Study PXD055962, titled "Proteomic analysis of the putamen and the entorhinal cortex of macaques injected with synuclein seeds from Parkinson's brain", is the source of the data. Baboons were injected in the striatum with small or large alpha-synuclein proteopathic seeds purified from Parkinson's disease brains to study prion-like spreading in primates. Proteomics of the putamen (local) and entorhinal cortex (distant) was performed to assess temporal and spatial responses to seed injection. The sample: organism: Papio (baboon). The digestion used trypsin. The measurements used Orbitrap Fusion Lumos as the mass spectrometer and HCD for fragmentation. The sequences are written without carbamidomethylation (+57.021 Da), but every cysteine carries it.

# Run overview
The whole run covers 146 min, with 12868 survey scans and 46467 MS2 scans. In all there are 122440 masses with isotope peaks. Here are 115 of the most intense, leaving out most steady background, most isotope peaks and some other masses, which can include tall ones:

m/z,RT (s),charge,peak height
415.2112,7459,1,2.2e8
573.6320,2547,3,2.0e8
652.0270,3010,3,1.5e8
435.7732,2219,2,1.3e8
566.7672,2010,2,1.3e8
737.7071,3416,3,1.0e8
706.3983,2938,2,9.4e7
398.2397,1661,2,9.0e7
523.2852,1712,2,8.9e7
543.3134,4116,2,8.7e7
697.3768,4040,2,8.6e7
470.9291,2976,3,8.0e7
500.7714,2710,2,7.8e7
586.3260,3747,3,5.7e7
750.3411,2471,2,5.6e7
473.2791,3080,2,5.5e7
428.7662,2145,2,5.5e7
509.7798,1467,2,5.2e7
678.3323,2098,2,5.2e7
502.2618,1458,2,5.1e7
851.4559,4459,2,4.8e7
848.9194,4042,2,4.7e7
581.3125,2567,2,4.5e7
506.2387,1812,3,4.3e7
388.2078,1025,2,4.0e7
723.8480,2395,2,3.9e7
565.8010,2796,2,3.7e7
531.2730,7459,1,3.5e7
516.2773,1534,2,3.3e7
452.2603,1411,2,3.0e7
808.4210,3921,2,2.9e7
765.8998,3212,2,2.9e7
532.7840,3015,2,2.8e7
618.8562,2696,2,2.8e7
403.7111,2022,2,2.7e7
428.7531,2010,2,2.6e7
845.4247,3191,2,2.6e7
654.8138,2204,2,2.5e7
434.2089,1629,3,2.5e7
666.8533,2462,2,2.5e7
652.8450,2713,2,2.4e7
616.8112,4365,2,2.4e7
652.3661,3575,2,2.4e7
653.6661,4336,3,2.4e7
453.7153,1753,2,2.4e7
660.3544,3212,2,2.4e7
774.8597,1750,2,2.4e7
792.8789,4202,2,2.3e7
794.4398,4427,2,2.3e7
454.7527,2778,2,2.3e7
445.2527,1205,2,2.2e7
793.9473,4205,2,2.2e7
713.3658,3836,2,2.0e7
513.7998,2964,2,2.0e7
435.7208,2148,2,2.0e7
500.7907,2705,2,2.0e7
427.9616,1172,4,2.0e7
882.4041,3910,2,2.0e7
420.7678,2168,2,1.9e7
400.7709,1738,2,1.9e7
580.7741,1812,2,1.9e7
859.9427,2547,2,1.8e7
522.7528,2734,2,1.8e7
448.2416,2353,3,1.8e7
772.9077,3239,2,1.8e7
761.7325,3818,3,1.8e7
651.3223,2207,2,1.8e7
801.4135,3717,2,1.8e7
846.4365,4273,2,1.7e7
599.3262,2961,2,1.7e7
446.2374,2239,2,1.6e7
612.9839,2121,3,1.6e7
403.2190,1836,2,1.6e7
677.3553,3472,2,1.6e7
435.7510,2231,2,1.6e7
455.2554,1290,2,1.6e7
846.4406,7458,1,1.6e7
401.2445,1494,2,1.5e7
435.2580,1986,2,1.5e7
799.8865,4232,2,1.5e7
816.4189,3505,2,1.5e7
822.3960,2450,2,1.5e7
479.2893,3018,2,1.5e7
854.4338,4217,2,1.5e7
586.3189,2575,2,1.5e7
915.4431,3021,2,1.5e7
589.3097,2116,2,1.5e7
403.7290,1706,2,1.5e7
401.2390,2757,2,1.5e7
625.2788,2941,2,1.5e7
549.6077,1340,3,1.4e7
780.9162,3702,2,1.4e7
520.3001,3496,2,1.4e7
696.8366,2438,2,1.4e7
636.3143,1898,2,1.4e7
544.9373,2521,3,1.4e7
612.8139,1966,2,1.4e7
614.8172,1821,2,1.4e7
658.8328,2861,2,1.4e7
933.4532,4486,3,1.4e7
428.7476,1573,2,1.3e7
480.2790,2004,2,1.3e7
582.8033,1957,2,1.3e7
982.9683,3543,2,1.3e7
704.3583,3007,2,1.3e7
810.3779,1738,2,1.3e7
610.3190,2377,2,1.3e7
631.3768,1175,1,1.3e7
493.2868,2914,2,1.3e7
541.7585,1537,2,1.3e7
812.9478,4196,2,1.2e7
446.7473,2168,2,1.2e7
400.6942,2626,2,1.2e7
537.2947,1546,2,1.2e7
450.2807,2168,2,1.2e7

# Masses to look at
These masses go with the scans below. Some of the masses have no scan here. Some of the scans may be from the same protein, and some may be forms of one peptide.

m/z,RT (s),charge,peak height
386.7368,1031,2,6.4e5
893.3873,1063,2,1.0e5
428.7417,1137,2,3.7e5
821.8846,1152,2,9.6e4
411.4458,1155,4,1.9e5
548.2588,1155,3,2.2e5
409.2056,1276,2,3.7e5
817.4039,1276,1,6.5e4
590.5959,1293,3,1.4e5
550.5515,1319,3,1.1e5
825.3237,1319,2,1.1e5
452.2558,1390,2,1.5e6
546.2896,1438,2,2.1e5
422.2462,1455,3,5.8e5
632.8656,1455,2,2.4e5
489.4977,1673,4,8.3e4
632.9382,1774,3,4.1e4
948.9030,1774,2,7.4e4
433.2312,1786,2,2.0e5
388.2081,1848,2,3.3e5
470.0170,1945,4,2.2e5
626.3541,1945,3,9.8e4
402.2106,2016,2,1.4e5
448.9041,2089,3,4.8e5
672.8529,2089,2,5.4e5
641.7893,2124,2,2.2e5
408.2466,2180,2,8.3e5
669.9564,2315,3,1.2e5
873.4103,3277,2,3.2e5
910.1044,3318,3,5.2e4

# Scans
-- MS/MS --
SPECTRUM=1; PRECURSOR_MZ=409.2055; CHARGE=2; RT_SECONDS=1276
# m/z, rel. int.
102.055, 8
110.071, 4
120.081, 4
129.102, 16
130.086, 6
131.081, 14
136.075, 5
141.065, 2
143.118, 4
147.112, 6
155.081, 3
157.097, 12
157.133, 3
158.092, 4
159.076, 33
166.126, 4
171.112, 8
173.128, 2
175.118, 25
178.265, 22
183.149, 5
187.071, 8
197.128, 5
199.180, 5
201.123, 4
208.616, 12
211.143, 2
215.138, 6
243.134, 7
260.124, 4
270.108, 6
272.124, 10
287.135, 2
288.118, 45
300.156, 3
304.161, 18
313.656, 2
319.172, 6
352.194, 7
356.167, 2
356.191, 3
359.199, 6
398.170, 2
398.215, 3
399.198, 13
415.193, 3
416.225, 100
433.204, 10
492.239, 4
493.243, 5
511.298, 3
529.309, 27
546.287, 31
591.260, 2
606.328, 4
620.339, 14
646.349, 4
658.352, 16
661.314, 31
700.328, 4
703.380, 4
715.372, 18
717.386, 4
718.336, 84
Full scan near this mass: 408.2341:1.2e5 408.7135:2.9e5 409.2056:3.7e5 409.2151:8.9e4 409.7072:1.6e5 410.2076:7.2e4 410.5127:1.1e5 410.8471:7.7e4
Shortlist:
1. VGDLEER [99%]
Protein: Rabphilin-3A (RPH3A, A0A096MUB6, Papio anubis)
Annotated peaks: 175.118 y1; 304.161 y2; 433.204 y3; 546.287 y4; 661.314 y5; 718.336 y6; 157.097 b2; 272.124 b3; 158.092 y1-NH3; 287.135 y2-NH3; 415.193 y3-H2O; 700.328 y6-H2O; 129.102 a2; 102.055 imm E
Looks chimeric with: TGELPGSR, charge 2, m/z 408.71; its peaks: 159.076 b2; 288.118 b3; 319.172 y3; 416.225 y4; 529.309 y5; 658.352 y6; 715.372 y7

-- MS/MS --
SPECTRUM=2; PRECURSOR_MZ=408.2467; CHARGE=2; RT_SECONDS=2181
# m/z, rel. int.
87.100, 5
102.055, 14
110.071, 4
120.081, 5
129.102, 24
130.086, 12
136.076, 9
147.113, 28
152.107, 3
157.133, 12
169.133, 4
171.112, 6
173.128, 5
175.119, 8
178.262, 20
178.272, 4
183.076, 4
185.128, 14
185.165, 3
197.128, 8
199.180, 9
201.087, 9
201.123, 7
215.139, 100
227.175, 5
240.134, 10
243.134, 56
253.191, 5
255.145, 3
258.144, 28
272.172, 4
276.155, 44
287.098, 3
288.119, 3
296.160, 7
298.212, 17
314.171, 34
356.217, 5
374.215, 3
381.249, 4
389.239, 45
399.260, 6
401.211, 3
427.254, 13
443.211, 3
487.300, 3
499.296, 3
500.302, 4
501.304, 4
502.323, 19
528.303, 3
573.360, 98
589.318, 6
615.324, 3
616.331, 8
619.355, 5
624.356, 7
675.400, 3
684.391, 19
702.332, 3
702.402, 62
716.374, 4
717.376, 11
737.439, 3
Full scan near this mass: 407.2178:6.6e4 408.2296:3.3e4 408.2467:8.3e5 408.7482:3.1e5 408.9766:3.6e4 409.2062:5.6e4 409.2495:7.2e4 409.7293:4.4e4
Shortlist:
1. LEALLEK [95%]
Protein: Microtubule associated protein 1A (MAP1A, A0A096NSP2, Papio anubis)
Annotated peaks: 147.113 y1; 276.155 y2; 389.239 y3; 502.323 y4; 573.360 y5; 702.402 y6; 243.134 b2; 314.171 b3; 427.254 b4; 129.102 y1-H2O; 130.086 y1-NH3; 258.144 y2-H2O; 684.391 y6-H2O; 296.160 b3-H2O; 215.139 a2; 399.260 a4; 157.133 int AL-CO; 183.076 int EA-H2O; 185.128 int AL; 199.180 int LL-CO; 201.087 int EA; 227.175 int LL; 298.212 int ALL; 356.217 int LLE; 102.055 imm E

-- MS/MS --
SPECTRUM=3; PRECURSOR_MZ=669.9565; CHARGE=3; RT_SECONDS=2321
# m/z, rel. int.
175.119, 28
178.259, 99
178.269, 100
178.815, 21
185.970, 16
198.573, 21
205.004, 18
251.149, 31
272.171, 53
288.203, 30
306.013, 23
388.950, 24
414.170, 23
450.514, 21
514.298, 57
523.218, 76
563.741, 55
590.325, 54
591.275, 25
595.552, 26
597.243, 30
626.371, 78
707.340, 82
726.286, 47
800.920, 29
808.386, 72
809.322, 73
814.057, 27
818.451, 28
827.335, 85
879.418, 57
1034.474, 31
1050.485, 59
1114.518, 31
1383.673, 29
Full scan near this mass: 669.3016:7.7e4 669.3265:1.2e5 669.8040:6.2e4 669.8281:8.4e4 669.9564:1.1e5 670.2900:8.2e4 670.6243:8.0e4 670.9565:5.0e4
Shortlist: no peptide assigned

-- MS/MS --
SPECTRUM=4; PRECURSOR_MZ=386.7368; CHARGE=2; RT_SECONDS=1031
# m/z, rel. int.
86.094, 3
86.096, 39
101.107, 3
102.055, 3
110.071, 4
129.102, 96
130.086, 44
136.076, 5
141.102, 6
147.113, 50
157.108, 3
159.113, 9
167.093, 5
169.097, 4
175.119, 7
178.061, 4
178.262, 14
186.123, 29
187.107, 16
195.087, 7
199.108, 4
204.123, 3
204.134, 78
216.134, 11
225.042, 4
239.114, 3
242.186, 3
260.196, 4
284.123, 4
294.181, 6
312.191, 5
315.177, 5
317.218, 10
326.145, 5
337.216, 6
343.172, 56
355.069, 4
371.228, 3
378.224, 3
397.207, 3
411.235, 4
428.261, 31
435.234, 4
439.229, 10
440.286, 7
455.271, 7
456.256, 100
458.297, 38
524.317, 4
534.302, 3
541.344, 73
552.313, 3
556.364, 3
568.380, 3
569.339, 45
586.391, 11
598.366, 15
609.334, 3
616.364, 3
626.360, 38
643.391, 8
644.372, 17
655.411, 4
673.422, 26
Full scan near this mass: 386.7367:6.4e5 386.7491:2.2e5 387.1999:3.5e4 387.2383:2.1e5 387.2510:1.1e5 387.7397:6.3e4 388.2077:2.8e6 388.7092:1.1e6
Shortlist:
1. RGEIIGK [99%]
Protein: Microtubule associated protein 1A (MAP1A, A0A096NSP2, Papio anubis)
Annotated peaks: 147.113 y1; 204.134 y2; 317.218 y3; 616.364 y6; 343.172 b3; 456.256 b4; 569.339 b5; 626.360 b6; 129.102 y1-H2O; 130.086 y1-NH3; 186.123 y2-H2O; 187.107 y2-NH3; 326.145 b3-NH3; 439.229 b4-NH3; 552.313 b5-NH3; 609.334 b6-NH3; 315.177 a3; 428.261 a4; 541.344 a5; 598.366 a6; 378.224 parent-NH3²⁺; 86.096 imm L/I; 101.107 imm K; 102.055 imm E

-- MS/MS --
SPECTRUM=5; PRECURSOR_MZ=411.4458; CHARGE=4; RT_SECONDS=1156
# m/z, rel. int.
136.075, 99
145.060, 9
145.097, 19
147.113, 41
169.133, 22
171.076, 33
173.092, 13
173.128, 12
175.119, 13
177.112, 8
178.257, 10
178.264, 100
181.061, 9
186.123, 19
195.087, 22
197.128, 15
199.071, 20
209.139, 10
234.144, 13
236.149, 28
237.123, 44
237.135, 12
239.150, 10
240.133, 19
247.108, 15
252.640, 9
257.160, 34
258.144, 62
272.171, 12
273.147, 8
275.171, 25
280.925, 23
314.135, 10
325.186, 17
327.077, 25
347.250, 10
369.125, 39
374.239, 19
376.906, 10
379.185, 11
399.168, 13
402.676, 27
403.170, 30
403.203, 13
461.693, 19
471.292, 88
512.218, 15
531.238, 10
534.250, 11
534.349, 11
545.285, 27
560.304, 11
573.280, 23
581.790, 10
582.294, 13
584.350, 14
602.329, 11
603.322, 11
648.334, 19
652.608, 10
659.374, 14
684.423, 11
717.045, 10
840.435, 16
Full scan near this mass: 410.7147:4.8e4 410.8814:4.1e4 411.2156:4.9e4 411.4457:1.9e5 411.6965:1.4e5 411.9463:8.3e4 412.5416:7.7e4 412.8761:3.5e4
Shortlist:
1. ESTYQGHHTMPVQK [99%]
Protein: Cytochrome c oxidase subunit 3 (COX3, A0A895G7S8, Papio anubis)
Annotated peaks: 147.113 y1; 275.171 y2; 374.239 y3; 471.292 y4; 236.149 y4²⁺; 602.329 y5; 840.435 y7; 581.790 y10²⁺; 379.185 y13⁴⁺; 314.135 b8³⁺; 257.160 y2-H2O; 258.144 y2-NH3; 573.280 y10-NH3²⁺; 199.071 b2-H2O; 461.693 b8-H2O²⁺; 512.218 b9-H2O²⁺; 325.186 int PVQ; 136.075 imm Y; 582.294 y10²⁺ 13C

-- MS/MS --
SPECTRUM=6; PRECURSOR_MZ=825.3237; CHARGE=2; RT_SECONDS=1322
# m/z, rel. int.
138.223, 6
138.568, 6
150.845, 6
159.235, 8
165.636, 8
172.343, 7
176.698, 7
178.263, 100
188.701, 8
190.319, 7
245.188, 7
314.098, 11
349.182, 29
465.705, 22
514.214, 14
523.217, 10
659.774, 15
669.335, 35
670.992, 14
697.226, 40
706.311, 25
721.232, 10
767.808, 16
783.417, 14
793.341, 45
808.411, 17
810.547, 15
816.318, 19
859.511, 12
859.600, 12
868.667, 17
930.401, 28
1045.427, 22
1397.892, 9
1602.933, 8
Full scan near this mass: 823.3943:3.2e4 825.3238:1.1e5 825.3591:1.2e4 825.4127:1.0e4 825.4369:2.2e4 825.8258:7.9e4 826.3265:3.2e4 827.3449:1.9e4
Shortlist:
1. DSESWDHSGGAGDSSR [90%]
Protein: Rabphilin-3A (RPH3A, A0A096MUB6, Papio anubis)
Annotated peaks: 349.182 y3; 706.311 y8; 793.341 y9; 930.401 y10; 465.705 y10²⁺; 1045.427 y11; 523.217 y11²⁺; 659.774 y13²⁺; 767.808 y15²⁺; 514.214 y11-H2O²⁺; 314.098 b3-H2O; 816.318 parent-H2O²⁺

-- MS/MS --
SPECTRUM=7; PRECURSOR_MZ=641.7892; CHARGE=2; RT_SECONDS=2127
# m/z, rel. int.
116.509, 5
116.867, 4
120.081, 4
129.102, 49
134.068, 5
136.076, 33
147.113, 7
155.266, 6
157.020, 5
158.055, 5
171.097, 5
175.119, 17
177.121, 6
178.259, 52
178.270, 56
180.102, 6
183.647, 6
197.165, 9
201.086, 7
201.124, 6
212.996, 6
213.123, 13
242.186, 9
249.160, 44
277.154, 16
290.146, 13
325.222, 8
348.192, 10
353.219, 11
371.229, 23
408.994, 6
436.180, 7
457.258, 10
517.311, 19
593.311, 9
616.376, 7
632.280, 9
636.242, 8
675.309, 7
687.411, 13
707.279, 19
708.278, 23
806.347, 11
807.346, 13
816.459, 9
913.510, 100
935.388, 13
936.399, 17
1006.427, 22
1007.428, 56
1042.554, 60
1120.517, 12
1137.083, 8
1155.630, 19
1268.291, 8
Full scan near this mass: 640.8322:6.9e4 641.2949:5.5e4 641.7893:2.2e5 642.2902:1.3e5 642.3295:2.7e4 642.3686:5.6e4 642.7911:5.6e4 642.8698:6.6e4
Shortlist: no confident match

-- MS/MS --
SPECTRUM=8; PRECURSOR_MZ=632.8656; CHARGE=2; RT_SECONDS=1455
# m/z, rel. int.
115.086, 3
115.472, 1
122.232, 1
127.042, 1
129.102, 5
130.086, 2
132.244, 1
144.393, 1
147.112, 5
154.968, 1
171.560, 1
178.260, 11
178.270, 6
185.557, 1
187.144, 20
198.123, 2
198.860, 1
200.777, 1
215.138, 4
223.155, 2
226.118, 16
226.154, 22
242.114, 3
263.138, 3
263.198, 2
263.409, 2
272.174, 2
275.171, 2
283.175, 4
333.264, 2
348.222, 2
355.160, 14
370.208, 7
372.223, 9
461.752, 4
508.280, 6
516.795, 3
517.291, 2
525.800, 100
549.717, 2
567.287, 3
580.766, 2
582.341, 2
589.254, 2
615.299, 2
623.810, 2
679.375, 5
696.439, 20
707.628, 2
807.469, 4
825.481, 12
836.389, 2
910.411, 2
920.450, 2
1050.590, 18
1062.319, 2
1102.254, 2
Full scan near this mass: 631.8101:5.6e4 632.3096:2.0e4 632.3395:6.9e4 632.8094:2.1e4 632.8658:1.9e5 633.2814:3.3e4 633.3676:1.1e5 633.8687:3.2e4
Shortlist:
1. TLPQEPVKPQK [99%]
Protein: Microtubule associated protein 1A (MAP1A, A0A096NSP2, Papio anubis)
Annotated peaks: 147.112 y1; 275.171 y2; 372.223 y3; 696.439 y6; 825.481 y7; 1050.590 y9; 525.800 y9²⁺; 582.341 y10²⁺; 215.138 b2; 129.102 y1-H2O; 130.086 y1-NH3; 807.469 y7-H2O; 516.795 y9-H2O²⁺; 517.291 y9-NH3²⁺; 187.144 a2; 198.123 int PQ-CO; 226.118 int PQ; 226.154 int KP; 355.160 int PQE; 679.375 int PQEPVK

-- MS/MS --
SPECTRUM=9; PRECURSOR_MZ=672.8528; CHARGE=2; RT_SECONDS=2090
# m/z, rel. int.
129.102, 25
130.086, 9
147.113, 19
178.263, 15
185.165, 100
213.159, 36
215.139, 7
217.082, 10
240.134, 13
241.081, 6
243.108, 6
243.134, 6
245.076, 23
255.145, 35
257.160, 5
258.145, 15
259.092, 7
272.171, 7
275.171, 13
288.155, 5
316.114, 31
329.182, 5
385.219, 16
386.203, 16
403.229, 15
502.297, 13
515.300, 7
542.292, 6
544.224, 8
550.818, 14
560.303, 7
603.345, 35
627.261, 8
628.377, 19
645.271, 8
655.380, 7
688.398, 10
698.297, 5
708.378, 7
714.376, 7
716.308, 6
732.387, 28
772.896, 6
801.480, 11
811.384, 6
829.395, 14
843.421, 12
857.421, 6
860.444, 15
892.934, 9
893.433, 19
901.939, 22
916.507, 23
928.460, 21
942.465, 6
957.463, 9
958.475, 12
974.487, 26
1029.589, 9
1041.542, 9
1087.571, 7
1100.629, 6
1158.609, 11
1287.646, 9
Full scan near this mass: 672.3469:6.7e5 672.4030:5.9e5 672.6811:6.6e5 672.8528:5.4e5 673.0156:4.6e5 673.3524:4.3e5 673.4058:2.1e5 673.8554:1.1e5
Shortlist:
1. DEALDIKNEAVK [99%]
Protein: Microtubule associated protein 1A (MAP1A, A0A096NSP2, Papio anubis)
Annotated peaks: 147.113 y1; 560.303 y5; 688.398 y6; 801.480 y7; 916.507 y8; 1029.589 y9; 515.300 y9²⁺; 1100.629 y10; 550.818 y10²⁺; 245.076 b2; 316.114 b3; 544.224 b5; 129.102 y1-H2O; 130.086 y1-NH3; 542.292 y5-H2O; 217.082 a2
Looks chimeric with: VLEEEKEAINQETVQQK, charge 3, m/z 672.35; its peaks: 213.159 b2; 275.171 y2; 403.229 y3; 502.297 y4; 603.345 y5; 732.387 y6; 857.421 b7; 860.444 y7; 928.460 b8; 974.487 y8; 1041.542 b9; 1087.571 y9; 1158.609 y10; 1287.646 y11

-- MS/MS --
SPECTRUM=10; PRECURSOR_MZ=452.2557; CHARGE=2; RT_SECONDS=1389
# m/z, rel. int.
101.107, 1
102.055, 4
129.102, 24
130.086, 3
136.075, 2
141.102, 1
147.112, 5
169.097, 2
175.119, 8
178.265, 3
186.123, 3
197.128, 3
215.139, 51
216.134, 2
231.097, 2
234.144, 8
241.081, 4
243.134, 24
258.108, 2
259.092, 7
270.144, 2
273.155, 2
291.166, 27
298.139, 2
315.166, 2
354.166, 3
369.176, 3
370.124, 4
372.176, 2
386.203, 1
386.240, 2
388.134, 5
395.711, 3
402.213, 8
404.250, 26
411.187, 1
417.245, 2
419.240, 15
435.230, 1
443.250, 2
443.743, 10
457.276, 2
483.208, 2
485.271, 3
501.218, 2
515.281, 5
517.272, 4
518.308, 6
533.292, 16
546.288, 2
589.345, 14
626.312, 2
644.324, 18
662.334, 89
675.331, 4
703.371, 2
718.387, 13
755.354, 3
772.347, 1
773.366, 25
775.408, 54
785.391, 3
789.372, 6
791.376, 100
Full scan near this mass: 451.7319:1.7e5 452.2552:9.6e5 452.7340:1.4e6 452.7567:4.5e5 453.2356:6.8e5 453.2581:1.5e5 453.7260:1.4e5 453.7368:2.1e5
Shortlist:
1. KGEAVPFR [99%]
Protein: Calcium-transporting ATPase (ATP2B4, A0A096MSR2, Papio anubis)
Annotated peaks: 175.119 y1; 419.240 y3; 518.308 y4; 589.345 y5; 718.387 y6; 775.408 y7; 186.123 b2; 315.166 b3; 386.203 b4; 485.271 b5; 402.213 y3-NH3; 169.097 b2-NH3; 298.139 b3-NH3; 369.176 b4-NH3; 101.107 a1; 457.276 a5; 443.250 parent-H2O²⁺; 443.743 parent-NH3²⁺; 258.108 int GEA; 102.055 imm E

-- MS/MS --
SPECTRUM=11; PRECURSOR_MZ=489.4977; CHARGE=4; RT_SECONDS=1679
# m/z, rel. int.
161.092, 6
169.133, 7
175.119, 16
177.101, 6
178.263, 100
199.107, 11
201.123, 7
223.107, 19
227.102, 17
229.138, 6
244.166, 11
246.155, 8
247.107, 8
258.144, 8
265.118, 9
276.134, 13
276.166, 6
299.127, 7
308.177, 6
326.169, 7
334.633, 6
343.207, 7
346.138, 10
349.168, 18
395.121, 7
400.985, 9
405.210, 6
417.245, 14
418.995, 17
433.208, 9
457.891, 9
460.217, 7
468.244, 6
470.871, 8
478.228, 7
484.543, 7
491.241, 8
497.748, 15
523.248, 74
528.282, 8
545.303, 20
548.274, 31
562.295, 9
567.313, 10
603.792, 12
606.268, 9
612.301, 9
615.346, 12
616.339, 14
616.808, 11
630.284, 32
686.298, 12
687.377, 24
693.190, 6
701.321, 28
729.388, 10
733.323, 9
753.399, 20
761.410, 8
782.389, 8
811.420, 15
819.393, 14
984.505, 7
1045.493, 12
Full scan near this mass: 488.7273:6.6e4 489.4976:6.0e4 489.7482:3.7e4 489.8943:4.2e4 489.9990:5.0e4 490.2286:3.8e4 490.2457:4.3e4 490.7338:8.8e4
Shortlist:
1. EKEVVPEVPEEQGSKDR [90%]
Protein: Microtubule associated protein 1A (MAP1A, A0A096NSP2, Papio anubis)
Annotated peaks: 175.119 y1; 562.295 y5; 819.393 y7; 1045.493 y9; 523.248 y9²⁺; 349.168 y9³⁺; 258.144 b2; 811.420 b7; 468.244 b4-H2O; 567.313 b5-H2O; 326.169 int VPE

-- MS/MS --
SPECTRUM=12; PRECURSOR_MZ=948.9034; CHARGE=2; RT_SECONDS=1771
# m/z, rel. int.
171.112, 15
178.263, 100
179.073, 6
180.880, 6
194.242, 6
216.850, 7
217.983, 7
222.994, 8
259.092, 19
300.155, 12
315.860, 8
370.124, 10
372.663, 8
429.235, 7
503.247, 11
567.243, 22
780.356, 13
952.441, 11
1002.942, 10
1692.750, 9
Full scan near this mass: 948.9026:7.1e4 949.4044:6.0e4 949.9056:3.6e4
Shortlist:
1. AVEEEEEETANVGM(+15.99)SEK [90%]
Protein: Microtubule associated protein 1A (MAP1A, A0A096NSP2, Papio anubis)
Annotated peaks: 567.243 y5; 780.356 y7; 952.441 y9; 171.112 b2; 300.155 b3; 503.247 y5-CH4SO

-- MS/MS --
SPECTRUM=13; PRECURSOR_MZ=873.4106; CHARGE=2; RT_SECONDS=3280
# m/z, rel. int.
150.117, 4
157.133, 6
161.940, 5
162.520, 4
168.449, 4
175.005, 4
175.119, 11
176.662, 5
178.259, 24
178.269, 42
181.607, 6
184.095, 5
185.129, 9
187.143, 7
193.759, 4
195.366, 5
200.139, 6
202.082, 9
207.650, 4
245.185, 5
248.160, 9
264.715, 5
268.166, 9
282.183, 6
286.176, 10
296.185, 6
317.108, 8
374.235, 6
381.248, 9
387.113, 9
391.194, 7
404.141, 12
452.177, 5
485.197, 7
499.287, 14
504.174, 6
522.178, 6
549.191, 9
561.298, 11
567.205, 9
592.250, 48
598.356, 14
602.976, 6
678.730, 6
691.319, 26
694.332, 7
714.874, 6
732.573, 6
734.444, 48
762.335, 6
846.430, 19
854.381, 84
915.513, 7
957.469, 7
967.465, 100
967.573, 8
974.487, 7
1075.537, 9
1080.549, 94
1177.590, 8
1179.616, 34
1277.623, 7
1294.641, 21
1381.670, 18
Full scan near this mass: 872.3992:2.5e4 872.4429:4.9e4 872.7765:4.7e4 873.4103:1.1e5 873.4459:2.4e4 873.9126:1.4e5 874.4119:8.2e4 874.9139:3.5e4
Shortlist:
1. YSNSDVIIYVGCGE(+14.02)R [85%]
Protein: V-type proton ATPase catalytic subunit A (ATP6V1A, A0A096NZ40, Papio anubis)
Annotated peaks: 175.119 y1; 592.250 y5; 691.319 y6; 854.381 y7; 967.465 y8; 1080.549 y9; 1179.616 y10; 1294.641 y11; 1381.670 y12; 452.177 b4; 567.205 b5; 1277.623 y11-NH3; 549.191 b5-H2O; 762.335 b7-NH3; 202.082 int SN; 317.108 int NSD; 404.141 int SNSD

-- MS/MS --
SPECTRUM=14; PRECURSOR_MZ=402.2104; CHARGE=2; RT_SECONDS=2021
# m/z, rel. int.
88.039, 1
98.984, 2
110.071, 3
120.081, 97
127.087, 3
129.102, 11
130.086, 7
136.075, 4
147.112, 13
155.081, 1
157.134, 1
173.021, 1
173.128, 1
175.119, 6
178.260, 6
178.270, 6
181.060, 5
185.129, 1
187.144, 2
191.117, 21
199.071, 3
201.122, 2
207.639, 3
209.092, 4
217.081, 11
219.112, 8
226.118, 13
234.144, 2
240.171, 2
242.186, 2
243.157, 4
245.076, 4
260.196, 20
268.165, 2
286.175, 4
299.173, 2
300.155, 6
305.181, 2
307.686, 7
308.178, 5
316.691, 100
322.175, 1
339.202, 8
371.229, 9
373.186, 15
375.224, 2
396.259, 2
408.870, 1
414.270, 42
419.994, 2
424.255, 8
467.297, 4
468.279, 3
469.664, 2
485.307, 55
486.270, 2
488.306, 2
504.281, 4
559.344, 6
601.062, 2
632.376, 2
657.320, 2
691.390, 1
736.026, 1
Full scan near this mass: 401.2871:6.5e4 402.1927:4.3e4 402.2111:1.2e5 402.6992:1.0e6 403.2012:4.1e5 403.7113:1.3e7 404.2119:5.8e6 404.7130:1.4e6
Compared with scan 9, this peptide measures about 541.28 Da lighter. Recurring here: scan 9's b2 and y1. Shifted by that mass: scan 9's y7 to 260.196 (y2 here), y8 to 375.224 (y3 here), y9 to 488.306 (y4 here), y10 to 559.344 (y5 here).
Shortlist:
1. DEALDIK [90%]
Protein: Microtubule associated protein 1A (MAP1A, A0A096NSP2, Papio anubis)
Annotated peaks: 147.112 y1; 260.196 y2; 375.224 y3; 488.306 y4; 559.344 y5; 245.076 b2; 129.102 y1-H2O; 130.086 y1-NH3; 242.186 y2-H2O; 88.039 a1; 217.081 a2

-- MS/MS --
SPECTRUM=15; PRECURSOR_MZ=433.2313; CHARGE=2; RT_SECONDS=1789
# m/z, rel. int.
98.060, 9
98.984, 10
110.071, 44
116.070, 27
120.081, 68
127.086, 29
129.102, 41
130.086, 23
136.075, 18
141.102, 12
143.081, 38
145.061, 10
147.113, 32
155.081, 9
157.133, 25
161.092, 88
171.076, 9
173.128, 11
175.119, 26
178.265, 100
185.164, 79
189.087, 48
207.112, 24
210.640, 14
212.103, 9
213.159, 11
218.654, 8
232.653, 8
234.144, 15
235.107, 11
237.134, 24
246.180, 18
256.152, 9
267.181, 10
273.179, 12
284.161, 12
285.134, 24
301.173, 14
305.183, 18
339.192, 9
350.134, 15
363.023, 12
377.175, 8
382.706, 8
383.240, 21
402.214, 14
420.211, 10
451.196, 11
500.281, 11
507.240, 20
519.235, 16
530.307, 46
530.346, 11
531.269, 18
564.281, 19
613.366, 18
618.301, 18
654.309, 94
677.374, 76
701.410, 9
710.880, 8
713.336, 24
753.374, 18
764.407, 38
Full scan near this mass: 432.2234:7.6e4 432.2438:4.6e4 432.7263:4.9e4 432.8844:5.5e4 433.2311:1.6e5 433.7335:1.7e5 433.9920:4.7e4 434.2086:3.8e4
Shortlist:
1. TSFFHVK [99%]
Protein: AP-2 complex subunit mu (AP2M1, A0A2I3MT63, Papio anubis)
Annotated peaks: 147.113 y1; 246.180 y2; 383.240 y3; 530.307 y4; 677.374 y5; 339.192 y5²⁺; 764.407 y6; 382.706 y6²⁺; 189.087 b2; 129.102 y1-H2O; 130.086 y1-NH3; 171.076 b2-H2O; 161.092 a2; 519.235 int SFFH; 531.269 int FFHV; 110.071 imm H; 120.081 imm F
Looks chimeric with: IVFSDASK, charge 2, m/z 433.73; its peaks: 213.159 b2; 234.144 y2; 305.183 y3; 420.211 y4; 507.240 y5; 654.309 y6; 753.374 y7

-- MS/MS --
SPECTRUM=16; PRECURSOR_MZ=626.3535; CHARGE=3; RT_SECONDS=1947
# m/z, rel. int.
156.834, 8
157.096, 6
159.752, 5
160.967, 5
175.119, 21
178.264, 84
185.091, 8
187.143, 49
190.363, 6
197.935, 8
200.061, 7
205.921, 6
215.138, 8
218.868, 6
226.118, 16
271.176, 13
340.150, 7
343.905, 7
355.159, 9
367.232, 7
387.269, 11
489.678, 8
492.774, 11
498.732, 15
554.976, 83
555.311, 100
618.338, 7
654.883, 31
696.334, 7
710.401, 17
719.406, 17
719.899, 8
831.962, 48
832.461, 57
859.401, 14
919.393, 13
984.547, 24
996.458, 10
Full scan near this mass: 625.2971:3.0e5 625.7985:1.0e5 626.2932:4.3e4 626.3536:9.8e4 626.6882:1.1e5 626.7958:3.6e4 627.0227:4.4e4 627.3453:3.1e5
Relative to scan 8, the neutral mass is about 612.32 Da heavier. Recurring here: that scan's b2. Shifted by that mass, divided by the ion's charge: that scan's y3 to 984.547 (y8 here), y9²⁺ to 831.962 (y14²⁺ here).
Shortlist:
1. TLPQEPVKPQKDEVLR [90%]
Protein: Microtubule associated protein 1A (MAP1A, A0A096NSP2, Papio anubis)
Annotated peaks: 175.119 y1; 387.269 y3; 984.547 y8; 492.774 y8²⁺; 654.883 y11²⁺; 719.406 y12²⁺; 831.962 y14²⁺; 554.976 y14³⁺; 215.138 b2; 271.176 y2-NH3; 710.401 y12-H2O²⁺; 187.143 a2; 355.159 int PQE; 555.311 y14³⁺ 13C; 832.461 y14²⁺ 13C

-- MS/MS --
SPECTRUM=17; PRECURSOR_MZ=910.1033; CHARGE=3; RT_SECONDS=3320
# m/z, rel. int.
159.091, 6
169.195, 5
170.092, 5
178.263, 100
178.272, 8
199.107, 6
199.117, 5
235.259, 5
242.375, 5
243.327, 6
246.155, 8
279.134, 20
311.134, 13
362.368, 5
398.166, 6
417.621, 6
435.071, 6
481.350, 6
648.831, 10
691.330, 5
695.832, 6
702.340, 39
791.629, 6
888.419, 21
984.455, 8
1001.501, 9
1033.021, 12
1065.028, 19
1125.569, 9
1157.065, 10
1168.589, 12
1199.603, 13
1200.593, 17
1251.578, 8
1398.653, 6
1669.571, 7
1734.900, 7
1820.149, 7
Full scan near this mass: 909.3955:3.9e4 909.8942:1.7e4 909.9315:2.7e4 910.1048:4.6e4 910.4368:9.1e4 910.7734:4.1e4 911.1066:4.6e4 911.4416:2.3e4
Shortlist:
1. EAQSPSPPHPISM(+15.99)GPPTLWPETEAR [90%]
Protein: Microtubule associated protein 1A (MAP1A, A0A096NSP2, Papio anubis)
Annotated peaks: 246.155 y2; 702.340 y6; 888.419 y7; 1001.501 y8; 1199.603 y10; 648.831 y11²⁺; 1065.028 y19²⁺; 1157.065 y21²⁺; 1200.593 y22²⁺; 1033.021 y19-CH4SO²⁺; 1168.589 y22-CH4SO²⁺; 311.134 b3-H2O; 398.166 b4-H2O; 159.091 imm W

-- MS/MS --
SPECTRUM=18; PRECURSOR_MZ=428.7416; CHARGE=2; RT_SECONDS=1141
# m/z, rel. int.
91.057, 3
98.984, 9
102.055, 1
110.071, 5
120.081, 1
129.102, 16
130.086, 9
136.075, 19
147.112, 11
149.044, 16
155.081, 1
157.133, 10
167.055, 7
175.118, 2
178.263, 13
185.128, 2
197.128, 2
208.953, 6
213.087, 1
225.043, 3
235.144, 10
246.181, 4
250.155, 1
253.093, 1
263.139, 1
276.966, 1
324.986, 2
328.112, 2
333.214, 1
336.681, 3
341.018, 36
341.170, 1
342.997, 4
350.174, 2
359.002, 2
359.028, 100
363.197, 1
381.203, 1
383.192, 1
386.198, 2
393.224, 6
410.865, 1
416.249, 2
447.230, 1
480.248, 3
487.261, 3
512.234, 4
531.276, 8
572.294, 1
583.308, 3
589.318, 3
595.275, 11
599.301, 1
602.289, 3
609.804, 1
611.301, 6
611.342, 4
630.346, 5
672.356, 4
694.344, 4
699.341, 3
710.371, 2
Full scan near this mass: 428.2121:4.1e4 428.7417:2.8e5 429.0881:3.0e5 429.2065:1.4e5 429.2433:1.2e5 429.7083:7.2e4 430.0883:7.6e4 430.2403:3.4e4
Shortlist:
1. LAPAEEVK [75%]
Protein: Max-binding protein MNT (MNT, A0A2I3MII9, Papio anubis), if the peptide is right
Annotated peaks: 147.112 y1; 246.181 y2; 672.356 y6; 336.681 y6²⁺; 185.128 b2; 611.301 b6; 710.371 b7; 129.102 y1-H2O; 130.086 y1-NH3; 363.197 y7-H2O²⁺; 157.133 a2; 583.308 a6; 102.055 imm E
Looks chimeric with: YVDM(+15.99)SVK, charge 2, m/z 429.21; its peaks: 263.139 b2; 333.214 y3; 480.248 y4; 595.275 y5; 694.344 y6

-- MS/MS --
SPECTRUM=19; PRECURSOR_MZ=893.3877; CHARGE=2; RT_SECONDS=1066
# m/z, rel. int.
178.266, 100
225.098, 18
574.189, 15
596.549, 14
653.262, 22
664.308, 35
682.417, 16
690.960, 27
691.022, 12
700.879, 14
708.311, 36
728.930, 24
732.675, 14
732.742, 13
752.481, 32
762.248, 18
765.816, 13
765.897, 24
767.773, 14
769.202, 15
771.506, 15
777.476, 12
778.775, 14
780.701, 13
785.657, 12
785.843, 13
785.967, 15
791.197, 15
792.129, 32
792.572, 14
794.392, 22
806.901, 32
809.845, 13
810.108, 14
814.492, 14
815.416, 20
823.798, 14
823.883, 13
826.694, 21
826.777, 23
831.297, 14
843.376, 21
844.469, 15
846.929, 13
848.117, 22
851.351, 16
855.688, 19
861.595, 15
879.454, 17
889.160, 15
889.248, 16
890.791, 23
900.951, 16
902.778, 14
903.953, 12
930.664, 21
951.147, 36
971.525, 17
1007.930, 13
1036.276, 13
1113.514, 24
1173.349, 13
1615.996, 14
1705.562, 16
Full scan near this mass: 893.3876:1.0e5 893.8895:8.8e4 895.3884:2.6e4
Shortlist:
1. SHATM(+15.99)EPEQTEPEQR [60%]
Protein: Microtubule associated protein 1A (MAP1A, A0A096NSP2, Papio anubis), if the peptide is right
Annotated peaks: 1113.514 y9; 225.098 b2

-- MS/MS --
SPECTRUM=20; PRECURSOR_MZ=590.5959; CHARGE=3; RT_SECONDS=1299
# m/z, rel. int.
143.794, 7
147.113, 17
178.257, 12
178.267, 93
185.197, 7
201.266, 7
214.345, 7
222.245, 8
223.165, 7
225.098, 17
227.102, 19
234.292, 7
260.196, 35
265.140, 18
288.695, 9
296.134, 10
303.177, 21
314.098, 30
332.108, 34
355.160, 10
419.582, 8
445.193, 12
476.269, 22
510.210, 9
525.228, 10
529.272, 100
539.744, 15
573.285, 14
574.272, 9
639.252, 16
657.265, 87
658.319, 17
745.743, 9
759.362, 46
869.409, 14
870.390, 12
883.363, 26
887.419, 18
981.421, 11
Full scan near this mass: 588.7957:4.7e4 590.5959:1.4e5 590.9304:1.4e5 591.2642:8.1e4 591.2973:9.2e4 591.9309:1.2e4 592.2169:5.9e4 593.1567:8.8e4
Shortlist:
1. SHATMEPEQTEPEQR [99%]
Protein: Microtubule associated protein 1A (MAP1A, A0A096NSP2, Papio anubis)
Annotated peaks: 303.177 y2; 529.272 y4; 265.140 y4²⁺; 658.319 y5; 759.362 y6; 887.419 y7; 225.098 b2; 296.134 b3; 657.265 b6; 883.363 b8; 869.409 y7-H2O; 870.390 y7-NH3; 510.210 b5-H2O; 639.252 b6-H2O; 227.102 int EP; 355.160 int PEQ

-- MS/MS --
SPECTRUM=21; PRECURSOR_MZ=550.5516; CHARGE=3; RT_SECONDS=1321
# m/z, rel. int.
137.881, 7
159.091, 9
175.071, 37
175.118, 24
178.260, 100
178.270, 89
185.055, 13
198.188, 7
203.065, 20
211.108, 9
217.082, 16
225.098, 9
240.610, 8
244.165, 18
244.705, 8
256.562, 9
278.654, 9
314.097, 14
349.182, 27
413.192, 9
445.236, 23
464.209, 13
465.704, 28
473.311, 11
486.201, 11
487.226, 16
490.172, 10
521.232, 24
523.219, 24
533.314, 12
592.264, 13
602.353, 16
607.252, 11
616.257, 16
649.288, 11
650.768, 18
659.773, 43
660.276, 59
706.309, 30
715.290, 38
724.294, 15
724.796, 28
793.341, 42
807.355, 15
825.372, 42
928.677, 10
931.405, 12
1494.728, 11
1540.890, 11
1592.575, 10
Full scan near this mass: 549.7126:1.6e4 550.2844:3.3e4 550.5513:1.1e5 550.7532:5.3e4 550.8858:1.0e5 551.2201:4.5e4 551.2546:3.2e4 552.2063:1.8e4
The same neutral mass as scan 6, at another charge and at about the same time. Recurring here: scan 6's y3, y8, y9, y10²⁺, y11²⁺ and y13²⁺.
Shortlist:
1. DSESWDHSGGAGDSSR [99%]
Protein: Rabphilin-3A (RPH3A, A0A096MUB6, Papio anubis)
Annotated peaks: 175.118 y1; 349.182 y3; 464.209 y4; 521.232 y5; 592.264 y6; 649.288 y7; 706.309 y8; 793.341 y9; 465.704 y10²⁺; 523.219 y11²⁺; 616.257 y12²⁺; 659.773 y13²⁺; 724.294 y14²⁺; 203.065 b2; 607.252 y12-H2O²⁺; 650.768 y13-H2O²⁺; 715.290 y14-H2O²⁺; 185.055 b2-H2O; 314.097 b3-H2O; 175.071 a2; 217.082 int SE; 225.098 int HS; 159.091 imm W; 660.276 y13²⁺ 13C

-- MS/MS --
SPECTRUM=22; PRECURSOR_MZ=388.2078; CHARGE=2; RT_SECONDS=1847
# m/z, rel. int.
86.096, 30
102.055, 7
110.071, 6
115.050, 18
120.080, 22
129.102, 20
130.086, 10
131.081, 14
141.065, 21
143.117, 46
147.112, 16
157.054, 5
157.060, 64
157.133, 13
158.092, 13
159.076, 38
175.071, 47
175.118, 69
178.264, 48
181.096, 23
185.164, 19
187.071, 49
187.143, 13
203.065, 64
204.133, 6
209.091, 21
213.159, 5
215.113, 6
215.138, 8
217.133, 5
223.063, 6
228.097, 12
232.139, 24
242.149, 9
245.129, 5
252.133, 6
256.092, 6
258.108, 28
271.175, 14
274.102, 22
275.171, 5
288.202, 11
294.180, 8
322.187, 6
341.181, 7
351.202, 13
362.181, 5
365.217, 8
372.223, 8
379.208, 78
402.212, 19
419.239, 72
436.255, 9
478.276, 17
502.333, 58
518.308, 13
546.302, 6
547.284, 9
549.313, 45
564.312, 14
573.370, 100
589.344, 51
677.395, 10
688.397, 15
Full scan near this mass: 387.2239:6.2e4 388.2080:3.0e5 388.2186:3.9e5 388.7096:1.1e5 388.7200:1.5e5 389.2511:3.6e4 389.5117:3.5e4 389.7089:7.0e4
Relative to scan 10, this peptide measures about 128.10 Da lighter. The peaks in common include scan 10's y1, y3, y4 and y5. Shifted by that mass: that scan's b3 to 187.071 (b2 here), b4 to 258.108 (b3 here).
Shortlist:
1. GEAVPFR [99%]
Protein: Calcium-transporting ATPase (ATP2B4, A0A096MSR2, Papio anubis)
Annotated peaks: 175.118 y1; 322.187 y2; 419.239 y3; 518.308 y4; 589.344 y5; 187.071 b2; 258.108 b3; 158.092 y1-NH3; 402.212 y3-NH3; 159.076 a2; 102.055 imm E; 120.080 imm F

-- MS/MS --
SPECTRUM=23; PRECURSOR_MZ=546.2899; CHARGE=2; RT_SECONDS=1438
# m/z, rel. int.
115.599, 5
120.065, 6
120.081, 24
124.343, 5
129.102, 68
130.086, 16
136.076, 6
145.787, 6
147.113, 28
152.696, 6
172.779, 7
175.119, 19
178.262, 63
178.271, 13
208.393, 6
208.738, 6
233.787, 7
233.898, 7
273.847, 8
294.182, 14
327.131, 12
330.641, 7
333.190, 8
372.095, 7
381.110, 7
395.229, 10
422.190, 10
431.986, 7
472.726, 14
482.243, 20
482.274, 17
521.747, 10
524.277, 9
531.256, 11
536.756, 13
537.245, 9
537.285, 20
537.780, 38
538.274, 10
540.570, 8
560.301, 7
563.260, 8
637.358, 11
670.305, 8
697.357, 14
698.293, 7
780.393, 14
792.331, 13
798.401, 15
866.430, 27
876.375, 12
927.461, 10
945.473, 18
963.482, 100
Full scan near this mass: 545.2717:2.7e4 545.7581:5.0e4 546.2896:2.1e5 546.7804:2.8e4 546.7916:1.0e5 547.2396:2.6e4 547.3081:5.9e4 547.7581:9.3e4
Shortlist:
1. KPNDIETFK [99%]
Protein: Leucine-rich glioma-inactivated protein 1 (LGI1, A0A2I3MHY1, Papio anubis)
Annotated peaks: 147.113 y1; 294.182 y2; 395.229 y3; 524.277 y4; 637.358 y5; 866.430 y7; 963.482 y8; 482.243 y8²⁺; 697.357 b6; 798.401 b7; 945.473 b8; 129.102 y1-H2O; 130.086 y1-NH3; 780.393 b7-H2O; 927.461 b8-H2O; 537.285 parent-H2O²⁺; 537.780 parent-NH3²⁺; 327.131 int PND; 670.305 int PNDIET; 120.081 imm F

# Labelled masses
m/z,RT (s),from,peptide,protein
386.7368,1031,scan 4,RGEIIGK,MAP1A
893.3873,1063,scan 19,SHATM(+15.99)EPEQTEPEQR (uncertain),"MAP1A, if the peptide is right"
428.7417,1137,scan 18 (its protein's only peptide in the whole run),LAPAEEVK (uncertain),"MNT, if the peptide is right (rests on one peptide)"
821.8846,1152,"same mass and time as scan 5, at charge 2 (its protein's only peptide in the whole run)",ESTYQGHHTMPVQK,COX3 (rests on one peptide)
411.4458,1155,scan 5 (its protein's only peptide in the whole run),ESTYQGHHTMPVQK,COX3 (rests on one peptide)
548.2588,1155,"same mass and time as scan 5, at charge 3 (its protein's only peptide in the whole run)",ESTYQGHHTMPVQK,COX3 (rests on one peptide)
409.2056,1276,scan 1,VGDLEER,RPH3A
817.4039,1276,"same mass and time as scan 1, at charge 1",VGDLEER,RPH3A
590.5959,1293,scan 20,SHATMEPEQTEPEQR,MAP1A
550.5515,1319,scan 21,DSESWDHSGGAGDSSR,RPH3A
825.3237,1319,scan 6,DSESWDHSGGAGDSSR,RPH3A
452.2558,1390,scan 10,KGEAVPFR,ATP2B4
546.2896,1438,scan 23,KPNDIETFK,LGI1
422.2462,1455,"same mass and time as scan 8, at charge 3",TLPQEPVKPQK,MAP1A
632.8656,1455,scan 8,TLPQEPVKPQK,MAP1A
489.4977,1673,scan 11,EKEVVPEVPEEQGSKDR,MAP1A
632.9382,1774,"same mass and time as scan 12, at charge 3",AVEEEEEETANVGM(+15.99)SEK,MAP1A
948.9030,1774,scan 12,AVEEEEEETANVGM(+15.99)SEK,MAP1A
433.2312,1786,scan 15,TSFFHVK,AP2M1
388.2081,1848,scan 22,GEAVPFR,ATP2B4
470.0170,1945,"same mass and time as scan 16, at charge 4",TLPQEPVKPQKDEVLR,MAP1A
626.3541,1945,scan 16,TLPQEPVKPQKDEVLR,MAP1A
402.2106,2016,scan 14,DEALDIK,MAP1A
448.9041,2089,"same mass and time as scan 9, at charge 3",DEALDIKNEAVK,MAP1A
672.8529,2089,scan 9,DEALDIKNEAVK,MAP1A
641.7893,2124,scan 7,unlabelled,-
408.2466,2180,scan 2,LEALLEK,MAP1A
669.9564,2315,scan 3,unlabelled,-
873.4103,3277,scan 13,YSNSDVIIYVGCGE(+14.02)R,ATP6V1A
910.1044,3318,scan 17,EAQSPSPPHPISM(+15.99)GPPTLWPETEAR,MAP1A

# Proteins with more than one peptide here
- Scans 1, 6 and 21: 2 peptides of Rabphilin-3A (RPH3A, A0A096MUB6, Papio anubis). These scans cover residues 247-262 and 545-551 of its 694 residues.
- Scans 2, 4, 8, 9, 11, 12, 14, 16, 17 and 20: 10 peptides of Microtubule associated protein 1A (MAP1A, A0A096NSP2, Papio anubis). These scans cover residues 592-608, 924-930, 937-953, 1124-1139, 1392-1403, 1626-1632, 1955-1969 and 2136-2160 of its 2818 residues. Scan 19 may belong here too.
- Scans 10 and 22: 2 peptides of Calcium-transporting ATPase (ATP2B4, A0A096MSR2, Papio anubis). These scans cover residues 608-615 of its 1170 residues.